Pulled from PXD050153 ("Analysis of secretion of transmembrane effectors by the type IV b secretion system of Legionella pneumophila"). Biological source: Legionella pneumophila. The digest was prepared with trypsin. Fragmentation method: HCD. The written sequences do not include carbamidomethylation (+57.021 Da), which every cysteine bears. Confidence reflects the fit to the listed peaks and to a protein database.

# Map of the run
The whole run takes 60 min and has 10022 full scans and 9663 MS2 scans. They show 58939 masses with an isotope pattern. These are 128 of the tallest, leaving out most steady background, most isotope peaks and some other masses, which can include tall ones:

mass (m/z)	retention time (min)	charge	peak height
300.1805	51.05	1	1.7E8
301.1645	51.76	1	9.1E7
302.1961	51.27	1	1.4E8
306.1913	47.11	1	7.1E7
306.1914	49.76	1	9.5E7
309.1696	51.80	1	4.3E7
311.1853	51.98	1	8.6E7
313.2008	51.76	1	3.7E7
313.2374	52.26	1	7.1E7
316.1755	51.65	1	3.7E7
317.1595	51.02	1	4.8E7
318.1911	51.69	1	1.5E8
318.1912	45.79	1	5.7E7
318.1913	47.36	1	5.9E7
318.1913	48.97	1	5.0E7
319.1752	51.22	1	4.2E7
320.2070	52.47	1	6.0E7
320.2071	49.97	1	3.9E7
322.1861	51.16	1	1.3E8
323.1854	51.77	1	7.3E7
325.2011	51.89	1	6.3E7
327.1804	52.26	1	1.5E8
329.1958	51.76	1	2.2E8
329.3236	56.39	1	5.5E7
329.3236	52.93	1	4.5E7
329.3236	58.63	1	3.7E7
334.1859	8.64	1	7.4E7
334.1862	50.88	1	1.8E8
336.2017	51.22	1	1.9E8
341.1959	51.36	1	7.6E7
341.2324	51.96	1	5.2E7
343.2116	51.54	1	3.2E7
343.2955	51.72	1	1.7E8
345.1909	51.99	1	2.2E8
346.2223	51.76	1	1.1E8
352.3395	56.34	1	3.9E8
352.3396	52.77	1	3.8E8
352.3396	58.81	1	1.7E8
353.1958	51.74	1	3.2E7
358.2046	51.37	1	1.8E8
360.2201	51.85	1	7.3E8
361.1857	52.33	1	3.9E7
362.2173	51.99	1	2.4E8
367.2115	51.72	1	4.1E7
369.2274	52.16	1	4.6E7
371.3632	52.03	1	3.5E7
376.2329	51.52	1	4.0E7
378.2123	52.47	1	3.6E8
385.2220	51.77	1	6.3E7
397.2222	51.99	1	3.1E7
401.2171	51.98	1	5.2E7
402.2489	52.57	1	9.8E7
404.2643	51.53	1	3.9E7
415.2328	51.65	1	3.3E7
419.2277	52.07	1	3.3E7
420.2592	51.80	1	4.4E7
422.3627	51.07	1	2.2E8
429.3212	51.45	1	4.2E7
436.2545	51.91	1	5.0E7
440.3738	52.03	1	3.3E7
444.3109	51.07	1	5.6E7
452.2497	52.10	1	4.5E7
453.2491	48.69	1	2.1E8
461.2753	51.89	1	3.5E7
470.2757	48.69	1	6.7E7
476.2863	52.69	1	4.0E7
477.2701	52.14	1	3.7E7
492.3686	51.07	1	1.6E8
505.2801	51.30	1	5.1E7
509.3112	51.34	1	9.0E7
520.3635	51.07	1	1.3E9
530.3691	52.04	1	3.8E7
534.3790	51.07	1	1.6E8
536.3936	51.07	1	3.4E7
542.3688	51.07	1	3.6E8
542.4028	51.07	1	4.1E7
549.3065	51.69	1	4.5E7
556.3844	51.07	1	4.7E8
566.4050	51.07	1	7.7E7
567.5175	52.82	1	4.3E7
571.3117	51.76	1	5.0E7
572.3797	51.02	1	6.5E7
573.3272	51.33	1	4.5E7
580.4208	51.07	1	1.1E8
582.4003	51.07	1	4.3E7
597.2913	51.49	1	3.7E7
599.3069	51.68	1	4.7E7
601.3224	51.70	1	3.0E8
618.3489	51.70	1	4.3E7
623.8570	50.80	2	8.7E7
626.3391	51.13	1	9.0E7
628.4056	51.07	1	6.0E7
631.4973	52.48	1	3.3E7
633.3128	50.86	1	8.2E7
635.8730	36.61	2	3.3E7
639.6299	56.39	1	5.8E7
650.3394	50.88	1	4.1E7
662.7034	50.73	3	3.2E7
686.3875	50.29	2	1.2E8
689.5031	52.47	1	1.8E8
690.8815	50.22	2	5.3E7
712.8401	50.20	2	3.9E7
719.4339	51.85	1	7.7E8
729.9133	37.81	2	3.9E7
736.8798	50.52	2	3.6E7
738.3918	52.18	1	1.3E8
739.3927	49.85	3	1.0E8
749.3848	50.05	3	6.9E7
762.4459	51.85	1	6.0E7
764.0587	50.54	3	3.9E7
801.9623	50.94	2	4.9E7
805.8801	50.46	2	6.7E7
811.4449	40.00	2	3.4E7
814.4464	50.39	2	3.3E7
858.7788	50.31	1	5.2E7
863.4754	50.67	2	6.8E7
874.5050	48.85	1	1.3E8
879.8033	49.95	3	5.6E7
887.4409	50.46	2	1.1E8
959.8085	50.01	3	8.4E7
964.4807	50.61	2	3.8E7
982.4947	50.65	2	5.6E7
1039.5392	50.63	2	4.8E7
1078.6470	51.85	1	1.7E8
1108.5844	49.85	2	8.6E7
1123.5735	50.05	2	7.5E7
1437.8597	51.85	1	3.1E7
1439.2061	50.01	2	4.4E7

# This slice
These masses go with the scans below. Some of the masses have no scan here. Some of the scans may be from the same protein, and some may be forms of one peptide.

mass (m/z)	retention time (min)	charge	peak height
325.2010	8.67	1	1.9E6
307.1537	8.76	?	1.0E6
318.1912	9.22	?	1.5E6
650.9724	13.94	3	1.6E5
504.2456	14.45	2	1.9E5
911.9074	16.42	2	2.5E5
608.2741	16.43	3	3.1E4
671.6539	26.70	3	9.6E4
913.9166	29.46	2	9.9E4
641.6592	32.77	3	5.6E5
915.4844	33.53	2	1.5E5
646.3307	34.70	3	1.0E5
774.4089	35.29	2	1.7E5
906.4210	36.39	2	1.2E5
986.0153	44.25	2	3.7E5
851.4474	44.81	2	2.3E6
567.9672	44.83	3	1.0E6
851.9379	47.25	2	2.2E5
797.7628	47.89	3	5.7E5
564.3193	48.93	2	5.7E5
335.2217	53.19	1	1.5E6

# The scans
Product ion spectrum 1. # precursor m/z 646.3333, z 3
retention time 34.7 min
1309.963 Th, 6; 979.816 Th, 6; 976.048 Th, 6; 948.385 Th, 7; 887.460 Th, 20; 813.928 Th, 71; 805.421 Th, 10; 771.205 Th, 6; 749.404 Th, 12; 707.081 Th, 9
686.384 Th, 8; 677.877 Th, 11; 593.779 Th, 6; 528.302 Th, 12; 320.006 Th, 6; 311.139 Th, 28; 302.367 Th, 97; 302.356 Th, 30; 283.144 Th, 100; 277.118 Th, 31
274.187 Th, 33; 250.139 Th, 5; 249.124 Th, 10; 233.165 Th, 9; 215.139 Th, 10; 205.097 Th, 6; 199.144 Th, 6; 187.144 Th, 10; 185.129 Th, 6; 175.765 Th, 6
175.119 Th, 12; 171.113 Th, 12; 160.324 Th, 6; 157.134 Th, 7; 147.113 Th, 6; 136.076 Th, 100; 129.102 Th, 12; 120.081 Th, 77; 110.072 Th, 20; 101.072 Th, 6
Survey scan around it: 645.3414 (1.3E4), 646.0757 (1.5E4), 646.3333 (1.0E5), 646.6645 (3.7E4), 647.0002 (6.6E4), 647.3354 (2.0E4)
Peptide call: YFEE(me)ALDNVRPSVEVR - 85%
Source protein: Small ribosomal subunit protein uS7 (rpsG, Q5ZYP7)
Ion assignments:
- Imm-F, 120.08
- Imm-Y, 136.08
- AL-CO internal, 157.13
- y1, 175.12
- AL internal, 185.13
- FE-CO internal, 249.12
- y2, 274.19
- FE internal, 277.12
- a2, 283.14
- b2, 311.14
- y9^2+, 528.30
- y12^2+, 677.88
- y6, 686.38
- y13^2+, 749.40
- y14^2+, 813.93
- y15^2+, 887.46

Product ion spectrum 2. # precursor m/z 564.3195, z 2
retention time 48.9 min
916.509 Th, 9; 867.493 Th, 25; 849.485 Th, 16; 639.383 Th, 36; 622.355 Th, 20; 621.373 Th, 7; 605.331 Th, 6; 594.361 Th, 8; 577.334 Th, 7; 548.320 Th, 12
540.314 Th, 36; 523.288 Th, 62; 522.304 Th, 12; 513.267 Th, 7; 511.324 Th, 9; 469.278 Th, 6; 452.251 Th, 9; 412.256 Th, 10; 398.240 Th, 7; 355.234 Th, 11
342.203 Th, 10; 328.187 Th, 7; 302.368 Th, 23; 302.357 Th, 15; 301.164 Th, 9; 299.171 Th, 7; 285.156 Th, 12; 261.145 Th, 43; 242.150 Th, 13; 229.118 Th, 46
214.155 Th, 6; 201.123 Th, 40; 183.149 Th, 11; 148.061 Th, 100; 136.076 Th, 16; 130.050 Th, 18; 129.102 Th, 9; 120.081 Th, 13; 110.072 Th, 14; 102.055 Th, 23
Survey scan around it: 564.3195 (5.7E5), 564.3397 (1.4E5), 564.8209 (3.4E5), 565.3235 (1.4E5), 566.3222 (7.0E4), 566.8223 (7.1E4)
Peptide call: QLLNAVLDIE - 99%
Source protein: ABC-type dipeptide transporter (JBJ86_09200, A0AAN5T0W8)
Ion assignments:
- Imm-E, 102.06
- y1-H2O, 130.05
- y1, 148.06
- LD-CO internal, 201.12
- a2, 214.16
- LD internal, 229.12
- b2, 242.15
- y2, 261.15
- NAV internal, 285.16
- LNA internal, 299.17
- VLD internal, 328.19
- LDI internal, 342.20
- b3, 355.23
- LNAV internal, 398.24
- LLNA internal, 412.26
- b4-NH3, 452.25
- b4, 469.28
- b5-H2O, 522.30
- b5-NH3, 523.29
- b5, 540.31
- b6-H2O, 621.37
- b6-NH3, 622.36
- b6, 639.38
- b8-H2O, 849.49
- b8, 867.49

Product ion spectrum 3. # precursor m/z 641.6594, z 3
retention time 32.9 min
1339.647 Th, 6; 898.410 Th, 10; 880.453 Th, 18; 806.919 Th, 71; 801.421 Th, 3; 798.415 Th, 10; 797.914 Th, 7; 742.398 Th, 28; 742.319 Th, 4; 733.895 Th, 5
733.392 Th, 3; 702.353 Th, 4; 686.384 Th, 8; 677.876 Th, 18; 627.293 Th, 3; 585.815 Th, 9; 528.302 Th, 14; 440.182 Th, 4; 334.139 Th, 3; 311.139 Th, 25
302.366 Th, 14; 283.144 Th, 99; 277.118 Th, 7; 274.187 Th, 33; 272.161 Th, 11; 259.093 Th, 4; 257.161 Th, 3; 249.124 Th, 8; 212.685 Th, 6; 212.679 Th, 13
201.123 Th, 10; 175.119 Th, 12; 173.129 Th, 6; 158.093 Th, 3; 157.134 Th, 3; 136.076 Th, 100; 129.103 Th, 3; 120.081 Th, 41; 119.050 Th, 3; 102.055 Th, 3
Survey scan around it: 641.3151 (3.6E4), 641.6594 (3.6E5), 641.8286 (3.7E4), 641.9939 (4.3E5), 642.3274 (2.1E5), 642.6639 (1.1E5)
Against scan 1, the neutral mass is about 14.02 Da lighter. Recurring here: scan 1's b2, y1, y2, y6, y9^2+ and y12^2+. Shifted by that mass, divided by the ion's charge: scan 1's y13^2+ to 742.40, y14^2+ to 806.92, y15^2+ to 880.45.
Peptide call: YFEEALDNVRPSVEVR - 99%
Source protein: Small ribosomal subunit protein uS7 (rpsG, Q5ZYP7)
Ion assignments:
- Imm-E, 102.06
- Imm-F, 120.08
- Imm-Y, 136.08
- y1-NH3, 158.09
- y1, 175.12
- FE-CO internal, 249.12
- y2-NH3, 257.16
- EE internal, 259.09
- y2, 274.19
- FE internal, 277.12
- a2, 283.14
- b2, 311.14
- b3, 440.18
- y9^2+, 528.30
- y10^2+, 585.82
- y12^2+, 677.88
- y6, 686.38
- y13-H2O^2+, 733.39
- y13-H2O^2+ M+1, 733.90
- y13^2+, 742.40
- y14-H2O^2+, 797.91
- y14-H2O^2+ M+1, 798.42
- y14^2+, 806.92
- y15^2+, 880.45

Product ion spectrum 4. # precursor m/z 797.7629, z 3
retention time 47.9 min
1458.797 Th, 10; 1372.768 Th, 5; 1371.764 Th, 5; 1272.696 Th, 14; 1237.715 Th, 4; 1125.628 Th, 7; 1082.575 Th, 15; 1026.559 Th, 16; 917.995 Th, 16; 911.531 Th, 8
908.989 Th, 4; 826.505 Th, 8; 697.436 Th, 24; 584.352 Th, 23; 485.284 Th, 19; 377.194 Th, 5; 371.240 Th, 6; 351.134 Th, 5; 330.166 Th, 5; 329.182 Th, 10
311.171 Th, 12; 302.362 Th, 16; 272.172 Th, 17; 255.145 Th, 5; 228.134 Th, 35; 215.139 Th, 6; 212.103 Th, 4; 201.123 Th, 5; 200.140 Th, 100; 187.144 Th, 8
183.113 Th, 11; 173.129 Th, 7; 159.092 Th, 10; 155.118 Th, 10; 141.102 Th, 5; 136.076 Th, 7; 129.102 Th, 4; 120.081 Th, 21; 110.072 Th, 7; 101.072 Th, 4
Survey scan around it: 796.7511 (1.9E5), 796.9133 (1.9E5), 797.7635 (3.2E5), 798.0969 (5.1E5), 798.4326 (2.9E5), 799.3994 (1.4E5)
Peptide call: NITLDPAAHSVFVDDVLVNVPR - 99%
Source protein: Response regulator (C3928_06510, A0A0C9NUL1)
Ion assignments:
- Imm-H, 110.07
- Imm-F, 120.08
- IT-CO internal, 187.14
- a2, 200.14
- IT internal, 215.14
- b2, 228.13
- y2-NH3, 255.15
- y2, 272.17
- b3-H2O, 311.17
- b3, 329.18
- TLD internal, 330.17
- y3, 371.24
- PAAH internal, 377.19
- y4, 485.28
- y5, 584.35
- y6, 697.44
- y17-H2O^2+, 908.99
- y8, 911.53
- y17^2+, 918.00
- y9, 1026.56
- y20^2+, 1082.58
- y10, 1125.63
- y11, 1272.70
- y12, 1371.76
- y12 M+1, 1372.77
- y13, 1458.80

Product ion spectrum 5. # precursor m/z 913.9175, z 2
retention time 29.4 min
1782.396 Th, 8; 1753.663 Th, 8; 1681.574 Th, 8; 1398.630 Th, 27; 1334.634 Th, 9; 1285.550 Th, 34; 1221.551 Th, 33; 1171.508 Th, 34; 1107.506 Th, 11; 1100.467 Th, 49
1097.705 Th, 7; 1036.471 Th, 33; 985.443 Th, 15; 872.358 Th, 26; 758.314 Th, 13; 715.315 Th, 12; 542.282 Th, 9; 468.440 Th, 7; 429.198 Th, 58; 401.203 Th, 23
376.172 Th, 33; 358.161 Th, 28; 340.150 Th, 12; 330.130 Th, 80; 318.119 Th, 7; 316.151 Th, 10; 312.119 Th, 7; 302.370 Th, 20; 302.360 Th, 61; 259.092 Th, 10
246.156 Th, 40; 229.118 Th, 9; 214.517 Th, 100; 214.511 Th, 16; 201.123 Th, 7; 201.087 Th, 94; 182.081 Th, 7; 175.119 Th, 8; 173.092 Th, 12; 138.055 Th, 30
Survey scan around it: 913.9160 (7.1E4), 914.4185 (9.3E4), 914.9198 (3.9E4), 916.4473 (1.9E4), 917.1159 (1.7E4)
Peptide call: AEEVLNADLNSYM(ox)DAR - 99%
Source protein: Dot/Icm T4SS effector RavY (ravY, A0AAN5PEV5)
Ion assignments:
- a2, 173.09
- y1, 175.12
- b2, 201.09
- EV-CO internal, 201.12
- EV internal, 229.12
- y2, 246.16
- EE internal, 259.09
- b3-H2O, 312.12
- b3, 330.13
- EEV-H2O internal, 340.15
- EEV internal, 358.16
- a4, 401.20
- b4, 429.20
- b5, 542.28
- y6, 758.31
- y7, 872.36
- y8, 985.44
- y9-CH4SO, 1036.47
- y9, 1100.47
- y10-CH4SO, 1107.51
- y10, 1171.51
- y11-CH4SO, 1221.55
- y11, 1285.55
- y12-CH4SO, 1334.63
- y12, 1398.63

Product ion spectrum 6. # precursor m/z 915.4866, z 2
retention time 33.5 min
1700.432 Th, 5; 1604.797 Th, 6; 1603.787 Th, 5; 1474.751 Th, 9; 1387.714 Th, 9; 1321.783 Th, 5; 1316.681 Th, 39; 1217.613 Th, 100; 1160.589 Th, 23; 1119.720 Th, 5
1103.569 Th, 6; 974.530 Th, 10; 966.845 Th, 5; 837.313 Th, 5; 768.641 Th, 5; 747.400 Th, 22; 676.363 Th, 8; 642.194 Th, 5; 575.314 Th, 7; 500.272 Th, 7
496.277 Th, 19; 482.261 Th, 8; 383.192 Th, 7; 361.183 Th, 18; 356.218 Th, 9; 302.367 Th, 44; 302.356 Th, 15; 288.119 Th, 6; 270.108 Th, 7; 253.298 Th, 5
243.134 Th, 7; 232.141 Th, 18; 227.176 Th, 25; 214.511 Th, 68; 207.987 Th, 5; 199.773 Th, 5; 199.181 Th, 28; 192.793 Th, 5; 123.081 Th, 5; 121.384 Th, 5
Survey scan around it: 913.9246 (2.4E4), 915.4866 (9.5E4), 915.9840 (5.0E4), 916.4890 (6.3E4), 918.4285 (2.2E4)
Peptide call: IIESAVGGENIATTIEGR - 99%
Source protein: Efflux RND transporter permease subunit (JBJ86_13820, A0AAN5PIV8)
Ion assignments:
- a2, 199.18
- b2, 227.18
- y2, 232.14
- IE internal, 243.13
- ESA-H2O internal, 270.11
- ESA internal, 288.12
- b3, 356.22
- y3, 361.18
- b5-H2O, 496.28
- y5, 575.31
- y6, 676.36
- y7, 747.40
- y9, 974.53
- y10, 1103.57
- y11, 1160.59
- y12, 1217.61
- y13, 1316.68
- y14, 1387.71
- y15, 1474.75
- y16, 1603.79
- y16 M+1, 1604.80

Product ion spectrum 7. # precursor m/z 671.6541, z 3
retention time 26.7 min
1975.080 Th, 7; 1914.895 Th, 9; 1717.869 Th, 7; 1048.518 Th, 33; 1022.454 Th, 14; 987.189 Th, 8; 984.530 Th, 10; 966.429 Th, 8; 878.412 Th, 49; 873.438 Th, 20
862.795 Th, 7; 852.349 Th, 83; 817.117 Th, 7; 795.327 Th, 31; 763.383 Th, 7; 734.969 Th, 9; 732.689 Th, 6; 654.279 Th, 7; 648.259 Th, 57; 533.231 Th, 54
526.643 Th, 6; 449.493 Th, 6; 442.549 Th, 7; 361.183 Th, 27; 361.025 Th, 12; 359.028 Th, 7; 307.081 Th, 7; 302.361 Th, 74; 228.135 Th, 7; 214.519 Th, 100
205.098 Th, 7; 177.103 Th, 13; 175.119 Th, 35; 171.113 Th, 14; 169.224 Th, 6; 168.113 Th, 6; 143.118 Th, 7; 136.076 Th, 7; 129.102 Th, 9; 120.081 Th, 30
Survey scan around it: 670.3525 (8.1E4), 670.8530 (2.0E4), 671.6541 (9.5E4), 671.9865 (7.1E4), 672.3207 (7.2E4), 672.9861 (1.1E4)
Peptide call: AAVANHQADIGLGFDGDADR - 98%
Source protein: phosphomannomutase (JBK99_03240, A0A4Q5N765)
Ion assignments:
- Imm-F, 120.08
- AV-CO internal, 143.12
- AV internal, 171.11
- y1, 175.12
- GF-CO internal, 177.10
- GF internal, 205.10
- GLG internal, 228.14
- y3, 361.18
- y5, 533.23
- y6, 648.26
- b8, 763.38
- y7, 795.33
- y8, 852.35
- b9, 878.41
- y10, 1022.45
- b11, 1048.52

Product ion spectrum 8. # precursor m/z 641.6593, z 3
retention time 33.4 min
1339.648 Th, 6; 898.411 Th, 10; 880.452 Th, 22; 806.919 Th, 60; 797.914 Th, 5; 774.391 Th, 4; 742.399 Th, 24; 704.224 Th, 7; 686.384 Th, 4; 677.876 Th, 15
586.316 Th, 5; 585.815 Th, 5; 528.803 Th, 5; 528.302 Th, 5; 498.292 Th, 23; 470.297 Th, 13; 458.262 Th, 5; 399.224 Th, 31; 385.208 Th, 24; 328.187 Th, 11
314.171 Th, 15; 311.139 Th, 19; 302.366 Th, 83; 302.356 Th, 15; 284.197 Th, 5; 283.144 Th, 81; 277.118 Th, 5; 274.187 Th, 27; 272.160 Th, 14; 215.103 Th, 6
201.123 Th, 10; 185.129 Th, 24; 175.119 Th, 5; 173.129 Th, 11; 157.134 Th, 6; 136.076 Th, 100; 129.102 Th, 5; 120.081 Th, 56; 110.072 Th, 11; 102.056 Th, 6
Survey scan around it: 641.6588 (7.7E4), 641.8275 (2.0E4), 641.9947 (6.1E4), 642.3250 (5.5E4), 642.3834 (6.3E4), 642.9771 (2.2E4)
The same precursor as scan 3. The peaks in common include that scan's y2, y6, y9^2+, y10^2+, y12^2+, y13^2+, y14^2+ and y15^2+.
Peptide call: YFEEALDNVRPSVEVR - 99%
Source protein: Small ribosomal subunit protein uS7 (rpsG, Q5ZYP7)
Ion assignments:
- Imm-E, 102.06
- Imm-F, 120.08
- Imm-Y, 136.08
- AL-CO internal, 157.13
- y1, 175.12
- AL internal, 185.13
- y2, 274.19
- FE internal, 277.12
- a2, 283.14
- b2, 311.14
- EAL internal, 314.17
- VEV internal, 328.19
- y9^2+, 528.30
- y9^2+ M+1, 528.80
- y10^2+, 585.82
- y10^2+ M+1, 586.32
- y12^2+, 677.88
- y6, 686.38
- y13^2+, 742.40
- y14-H2O^2+, 797.91
- y14^2+, 806.92
- y15^2+, 880.45

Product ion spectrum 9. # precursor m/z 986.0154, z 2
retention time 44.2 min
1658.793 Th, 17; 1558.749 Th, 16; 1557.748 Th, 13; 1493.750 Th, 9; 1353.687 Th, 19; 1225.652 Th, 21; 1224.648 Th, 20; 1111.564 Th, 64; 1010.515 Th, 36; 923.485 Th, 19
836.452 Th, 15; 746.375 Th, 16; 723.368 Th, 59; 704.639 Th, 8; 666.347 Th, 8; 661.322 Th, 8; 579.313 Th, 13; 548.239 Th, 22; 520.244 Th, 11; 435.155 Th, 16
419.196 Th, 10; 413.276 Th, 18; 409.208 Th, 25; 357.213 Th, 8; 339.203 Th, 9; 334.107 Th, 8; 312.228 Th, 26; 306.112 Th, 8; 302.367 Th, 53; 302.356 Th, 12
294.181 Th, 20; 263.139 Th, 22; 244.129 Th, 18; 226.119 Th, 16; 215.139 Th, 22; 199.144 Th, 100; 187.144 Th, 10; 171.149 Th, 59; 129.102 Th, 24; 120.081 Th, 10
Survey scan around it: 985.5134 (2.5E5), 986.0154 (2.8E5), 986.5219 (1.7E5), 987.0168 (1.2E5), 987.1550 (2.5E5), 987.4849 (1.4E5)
Peptide call: ITGLEENHSINLAGLDFK - 60%
Source protein: PD-(D/E)XK nuclease family protein (JBK99_06420, A0AAN5TA96), if the peptide is right
Ion assignments:
- Imm-F, 120.08
- y1-H2O, 129.10
- a2, 187.14
- b2, 215.14
- y2, 294.18
- y3, 409.21
- y5, 579.31

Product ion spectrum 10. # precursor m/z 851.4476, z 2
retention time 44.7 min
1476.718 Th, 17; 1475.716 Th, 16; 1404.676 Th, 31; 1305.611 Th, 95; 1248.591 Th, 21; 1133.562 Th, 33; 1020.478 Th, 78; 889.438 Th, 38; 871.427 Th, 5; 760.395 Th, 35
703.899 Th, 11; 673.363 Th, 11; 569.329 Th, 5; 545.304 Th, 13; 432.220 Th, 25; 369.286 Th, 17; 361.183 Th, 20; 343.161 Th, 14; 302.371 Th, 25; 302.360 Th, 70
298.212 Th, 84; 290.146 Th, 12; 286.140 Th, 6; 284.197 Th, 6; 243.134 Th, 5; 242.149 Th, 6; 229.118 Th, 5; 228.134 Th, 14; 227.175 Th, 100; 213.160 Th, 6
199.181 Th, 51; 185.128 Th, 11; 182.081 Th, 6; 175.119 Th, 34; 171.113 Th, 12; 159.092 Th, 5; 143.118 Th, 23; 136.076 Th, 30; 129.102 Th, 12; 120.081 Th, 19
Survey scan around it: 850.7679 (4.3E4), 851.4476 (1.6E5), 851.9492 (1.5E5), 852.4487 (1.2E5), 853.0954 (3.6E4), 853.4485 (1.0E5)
Peptide call: LLAVGDLMESQLAADR - 99%
Source protein: NADH-quinone oxidoreductase subunit I (nuoI, Q5ZRU6)
Ion assignments:
- AV-CO internal, 143.12
- AV internal, 171.11
- y1, 175.12
- LA internal, 185.13
- a2, 199.18
- b2, 227.18
- AVG internal, 228.13
- DL internal, 229.12
- QL internal, 242.15
- LAV internal, 284.20
- GDL internal, 286.14
- y2, 290.15
- b3, 298.21
- AVGD internal, 343.16
- y3, 361.18
- y4, 432.22
- y5, 545.30
- b6, 569.33
- y6, 673.36
- y7, 760.40
- y8-H2O, 871.43
- y8, 889.44
- y9, 1020.48
- y10, 1133.56
- y11, 1248.59
- y12, 1305.61
- y13, 1404.68
- y14, 1475.72
- y14 M+1, 1476.72

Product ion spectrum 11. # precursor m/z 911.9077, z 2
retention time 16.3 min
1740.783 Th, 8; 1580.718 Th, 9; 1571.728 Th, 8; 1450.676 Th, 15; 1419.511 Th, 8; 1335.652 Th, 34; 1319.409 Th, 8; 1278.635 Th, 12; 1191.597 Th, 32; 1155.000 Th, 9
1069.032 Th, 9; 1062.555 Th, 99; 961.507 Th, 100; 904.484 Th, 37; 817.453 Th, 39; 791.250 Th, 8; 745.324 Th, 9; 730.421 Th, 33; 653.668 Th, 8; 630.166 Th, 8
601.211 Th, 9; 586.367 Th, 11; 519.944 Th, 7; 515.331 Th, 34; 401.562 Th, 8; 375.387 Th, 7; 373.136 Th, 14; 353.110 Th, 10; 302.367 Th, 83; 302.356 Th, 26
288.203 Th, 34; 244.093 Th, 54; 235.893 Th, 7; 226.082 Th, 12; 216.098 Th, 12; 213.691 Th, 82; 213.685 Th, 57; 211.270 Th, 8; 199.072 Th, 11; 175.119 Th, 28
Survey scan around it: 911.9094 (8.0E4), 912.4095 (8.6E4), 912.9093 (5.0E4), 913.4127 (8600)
Peptide call: NEEDGSETGSSGSAGAVLR - 99%
Source protein: Small ribosomal subunit protein uS7 (rpsG, Q5ZYP7)
Ion assignments:
- y1, 175.12
- a2, 216.10
- b2-H2O, 226.08
- b2, 244.09
- y2, 288.20
- b3, 373.14
- y5, 515.33
- y6, 586.37
- y8, 730.42
- y9, 817.45
- y10, 904.48
- y11, 961.51
- y12, 1062.56
- y13, 1191.60
- y14, 1278.64
- y15, 1335.65
- b16-NH3, 1419.51
- y16, 1450.68

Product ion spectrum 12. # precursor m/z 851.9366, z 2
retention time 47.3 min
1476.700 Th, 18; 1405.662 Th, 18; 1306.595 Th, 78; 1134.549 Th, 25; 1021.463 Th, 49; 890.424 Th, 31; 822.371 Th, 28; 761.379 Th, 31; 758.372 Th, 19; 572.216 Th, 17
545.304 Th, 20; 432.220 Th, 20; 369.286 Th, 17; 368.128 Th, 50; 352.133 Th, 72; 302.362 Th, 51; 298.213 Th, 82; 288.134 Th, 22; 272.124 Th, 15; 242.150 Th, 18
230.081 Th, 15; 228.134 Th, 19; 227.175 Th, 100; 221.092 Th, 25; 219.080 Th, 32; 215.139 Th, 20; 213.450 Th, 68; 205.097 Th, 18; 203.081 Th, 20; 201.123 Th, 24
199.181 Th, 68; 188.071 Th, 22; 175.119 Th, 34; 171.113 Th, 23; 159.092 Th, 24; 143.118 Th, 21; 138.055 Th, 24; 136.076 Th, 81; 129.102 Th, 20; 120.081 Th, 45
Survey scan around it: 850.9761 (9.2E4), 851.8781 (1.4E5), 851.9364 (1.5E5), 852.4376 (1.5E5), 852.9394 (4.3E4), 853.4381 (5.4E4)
Relative to scan 10, this peptide measures about 0.98 Da heavier. The peaks in common include scan 10's b2, b3, y1, y4 and y5. Moved by the same mass: scan 10's y7 to 761.38, y8 to 890.42, y9 to 1021.46, y10 to 1134.55, y12 to 1306.60.
Peptide call: LLAVGDLMESQ(deam)LAADR - 98%
Source protein: NADH-quinone oxidoreductase subunit I (nuoI, Q5ZRU6)
Ion assignments:
- AV-CO internal, 143.12
- AV internal, 171.11
- y1, 175.12
- a2, 199.18
- b2, 227.18
- AVG internal, 228.13
- VGD internal, 272.12
- b3, 298.21
- y4, 432.22
- y5, 545.30
- y7, 761.38
- y8, 890.42
- y9, 1021.46
- y10, 1134.55
- y12, 1306.60
- y13, 1405.66
- y14, 1476.70

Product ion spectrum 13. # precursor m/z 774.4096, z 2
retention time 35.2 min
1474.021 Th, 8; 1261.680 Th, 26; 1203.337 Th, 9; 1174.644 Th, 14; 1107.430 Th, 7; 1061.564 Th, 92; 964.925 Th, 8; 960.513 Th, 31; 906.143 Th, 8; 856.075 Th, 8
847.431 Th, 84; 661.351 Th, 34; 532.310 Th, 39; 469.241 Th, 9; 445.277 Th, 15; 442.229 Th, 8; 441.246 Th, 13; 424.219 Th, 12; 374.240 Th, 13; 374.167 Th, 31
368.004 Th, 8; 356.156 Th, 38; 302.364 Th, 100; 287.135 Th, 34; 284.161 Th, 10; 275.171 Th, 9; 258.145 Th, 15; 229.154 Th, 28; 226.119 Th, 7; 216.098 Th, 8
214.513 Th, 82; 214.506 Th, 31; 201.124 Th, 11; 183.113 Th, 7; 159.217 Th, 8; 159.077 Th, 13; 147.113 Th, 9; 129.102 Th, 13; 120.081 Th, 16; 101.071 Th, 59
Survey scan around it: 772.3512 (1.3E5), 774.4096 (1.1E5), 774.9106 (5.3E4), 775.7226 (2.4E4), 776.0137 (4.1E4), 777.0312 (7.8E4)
Peptide call: TGQSITLWESAVQK - 99%
Source protein: Dot/Icm T4SS effector RavY (ravY, A0AAN5PEV5)
Ion assignments:
- Imm-Q, 101.07
- y1-H2O, 129.10
- y1, 147.11
- b2, 159.08
- SI-H2O internal, 183.11
- SI internal, 201.12
- QS internal, 216.10
- y2-NH3, 258.15
- y2, 275.17
- b3, 287.14
- b4-H2O, 356.16
- b4, 374.17
- y3, 374.24
- y7^2+, 424.22
- y4, 445.28
- b5-H2O, 469.24
- y5, 532.31
- y6, 661.35
- y7, 847.43
- y8, 960.51
- y9, 1061.56
- y10, 1174.64
- y11, 1261.68

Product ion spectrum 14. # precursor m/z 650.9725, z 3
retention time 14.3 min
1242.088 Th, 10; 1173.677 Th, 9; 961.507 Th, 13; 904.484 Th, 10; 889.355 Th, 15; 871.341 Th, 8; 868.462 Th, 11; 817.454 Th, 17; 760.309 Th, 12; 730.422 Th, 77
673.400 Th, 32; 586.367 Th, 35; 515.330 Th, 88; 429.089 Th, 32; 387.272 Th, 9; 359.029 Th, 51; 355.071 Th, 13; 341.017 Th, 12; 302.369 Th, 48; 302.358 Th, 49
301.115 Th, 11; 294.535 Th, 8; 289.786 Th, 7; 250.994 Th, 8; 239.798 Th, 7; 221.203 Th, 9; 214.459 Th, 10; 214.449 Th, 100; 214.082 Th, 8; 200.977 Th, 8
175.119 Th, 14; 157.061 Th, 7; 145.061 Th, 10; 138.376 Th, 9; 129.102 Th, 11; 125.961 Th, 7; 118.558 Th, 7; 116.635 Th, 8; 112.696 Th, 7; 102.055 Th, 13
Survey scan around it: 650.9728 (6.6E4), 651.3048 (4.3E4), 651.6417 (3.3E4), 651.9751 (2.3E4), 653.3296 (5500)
Against scan 11, the neutral mass is about 128.09 Da heavier. Recurring here: scan 11's y1, y5, y6, y8, y9, y10 and y11.
Peptide call: KNEEDGSETGSSGSAGAVLR - 99%
Source protein: Small ribosomal subunit protein uS7 (rpsG, Q5ZYP7)
Ion assignments:
- Imm-E, 102.06
- GS internal, 145.06
- y1, 175.12
- y3, 387.27
- y5, 515.33
- y6, 586.37
- y7, 673.40
- y8, 730.42
- b7, 760.31
- y9, 817.45
- b8-H2O, 871.34
- b8, 889.36
- y10, 904.48
- y11, 961.51

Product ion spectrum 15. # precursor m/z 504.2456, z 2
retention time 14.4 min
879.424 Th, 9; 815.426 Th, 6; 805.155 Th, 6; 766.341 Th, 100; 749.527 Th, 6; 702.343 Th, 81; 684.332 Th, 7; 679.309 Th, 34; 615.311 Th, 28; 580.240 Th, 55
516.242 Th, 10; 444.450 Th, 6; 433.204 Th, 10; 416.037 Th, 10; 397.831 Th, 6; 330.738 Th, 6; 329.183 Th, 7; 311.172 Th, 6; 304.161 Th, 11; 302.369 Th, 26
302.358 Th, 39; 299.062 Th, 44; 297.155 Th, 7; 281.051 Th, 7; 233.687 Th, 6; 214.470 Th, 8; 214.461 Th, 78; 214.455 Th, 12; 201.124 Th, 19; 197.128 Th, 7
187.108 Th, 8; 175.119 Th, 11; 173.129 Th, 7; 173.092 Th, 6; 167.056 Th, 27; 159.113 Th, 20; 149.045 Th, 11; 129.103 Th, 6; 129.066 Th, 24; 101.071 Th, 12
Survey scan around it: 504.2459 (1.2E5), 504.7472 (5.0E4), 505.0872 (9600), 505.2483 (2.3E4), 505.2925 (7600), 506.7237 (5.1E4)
Peptide call: GALSVM(ox)EER - 99%
Source protein: Small ribosomal subunit protein uS7 (rpsG, Q5ZYP7)
Ion assignments:
- a2, 101.07
- b2, 129.07
- y1, 175.12
- y2, 304.16
- b4-H2O, 311.17
- b4, 329.18
- y3, 433.20
- y4-CH4SO, 516.24
- y4, 580.24
- y5-CH4SO, 615.31
- y5, 679.31
- y6-CH4SO, 702.34
- y6, 766.34
- y7-CH4SO, 815.43
- y7, 879.42

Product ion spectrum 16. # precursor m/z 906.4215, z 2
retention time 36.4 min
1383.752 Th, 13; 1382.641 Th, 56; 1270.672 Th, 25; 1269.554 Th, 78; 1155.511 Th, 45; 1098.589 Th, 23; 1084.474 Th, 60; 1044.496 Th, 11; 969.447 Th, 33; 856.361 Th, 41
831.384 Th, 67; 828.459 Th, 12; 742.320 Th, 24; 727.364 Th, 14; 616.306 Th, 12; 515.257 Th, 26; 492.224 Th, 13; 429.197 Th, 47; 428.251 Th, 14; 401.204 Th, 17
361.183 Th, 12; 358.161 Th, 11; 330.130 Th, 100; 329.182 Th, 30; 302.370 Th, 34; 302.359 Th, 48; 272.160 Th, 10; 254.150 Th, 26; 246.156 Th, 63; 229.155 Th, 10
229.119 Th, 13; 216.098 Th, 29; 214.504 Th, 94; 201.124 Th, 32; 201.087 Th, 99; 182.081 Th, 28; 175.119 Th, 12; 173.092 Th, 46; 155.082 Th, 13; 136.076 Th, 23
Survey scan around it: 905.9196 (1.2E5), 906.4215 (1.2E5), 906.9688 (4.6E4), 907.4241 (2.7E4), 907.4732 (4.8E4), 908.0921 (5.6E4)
Peptide call: AEEVLNADLNSYMDAR selected as M+1 - 99%
Source protein: Dot/Icm T4SS effector RavY (ravY, A0AAN5PEV5)
Ion assignments:
- Imm-Y, 136.08
- a2, 173.09
- y1, 175.12
- b2, 201.09
- EV-CO internal, 201.12
- EV internal, 229.12
- y2, 246.16
- b3, 330.13
- EEV internal, 358.16
- y3, 361.18
- a4, 401.20
- b4, 429.20
- y4, 492.22
- b7, 727.36
- y6, 742.32
- y7, 856.36
- y8, 969.45
- y9, 1084.47
- y10, 1155.51
- y11, 1269.55
- y12, 1382.64

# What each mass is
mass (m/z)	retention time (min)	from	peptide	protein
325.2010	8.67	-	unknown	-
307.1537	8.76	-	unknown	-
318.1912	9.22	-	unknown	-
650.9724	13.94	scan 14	KNEEDGSETGSSGSAGAVLR	rpsG
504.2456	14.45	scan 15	GALSVM(ox)EER	rpsG
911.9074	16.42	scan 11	NEEDGSETGSSGSAGAVLR	rpsG
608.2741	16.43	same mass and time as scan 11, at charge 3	NEEDGSETGSSGSAGAVLR	rpsG
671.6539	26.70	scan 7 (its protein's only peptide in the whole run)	AAVANHQADIGLGFDGDADR	phosphomannomutase (A0A4Q5N765) (rests on one peptide)
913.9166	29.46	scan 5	AEEVLNADLNSYM(ox)DAR	ravY
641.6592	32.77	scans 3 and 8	YFEEALDNVRPSVEVR	rpsG
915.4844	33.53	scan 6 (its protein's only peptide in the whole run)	IIESAVGGENIATTIEGR	Efflux RND transporter permease subunit (A0AAN5PIV8) (rests on one peptide)
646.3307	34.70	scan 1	YFEE(me)ALDNVRPSVEVR	rpsG
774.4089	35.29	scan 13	TGQSITLWESAVQK	ravY
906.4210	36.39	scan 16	AEEVLNADLNSYMDAR selected as M+1	ravY
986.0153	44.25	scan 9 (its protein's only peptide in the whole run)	ITGLEENHSINLAGLDFK (uncertain)	PD-(D/E)XK nuclease family protein (A0AAN5TA96), if the peptide is right (rests on one peptide)
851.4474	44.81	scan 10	LLAVGDLMESQLAADR	nuoI
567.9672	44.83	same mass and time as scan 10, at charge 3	LLAVGDLMESQLAADR	nuoI
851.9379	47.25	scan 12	LLAVGDLMESQ(deam)LAADR	nuoI
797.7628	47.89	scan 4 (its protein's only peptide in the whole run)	NITLDPAAHSVFVDDVLVNVPR	Response regulator (A0A0C9NUL1) (rests on one peptide)
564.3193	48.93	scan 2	QLLNAVLDIE	ABC-type dipeptide transporter (A0AAN5T0W8)
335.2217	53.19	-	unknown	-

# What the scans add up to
- Scans 1, 3, 8, 11, 14 and 15: 4 peptides of Small ribosomal subunit protein uS7 (rpsG, Q5ZYP7). These scans cover residues 45-53 and 59-94 of its 175 residues.
- Scans 5, 13 and 16: 2 peptides of Dot/Icm T4SS effector RavY (ravY, A0AAN5PEV5). These scans cover residues 62-91 of its 248 residues.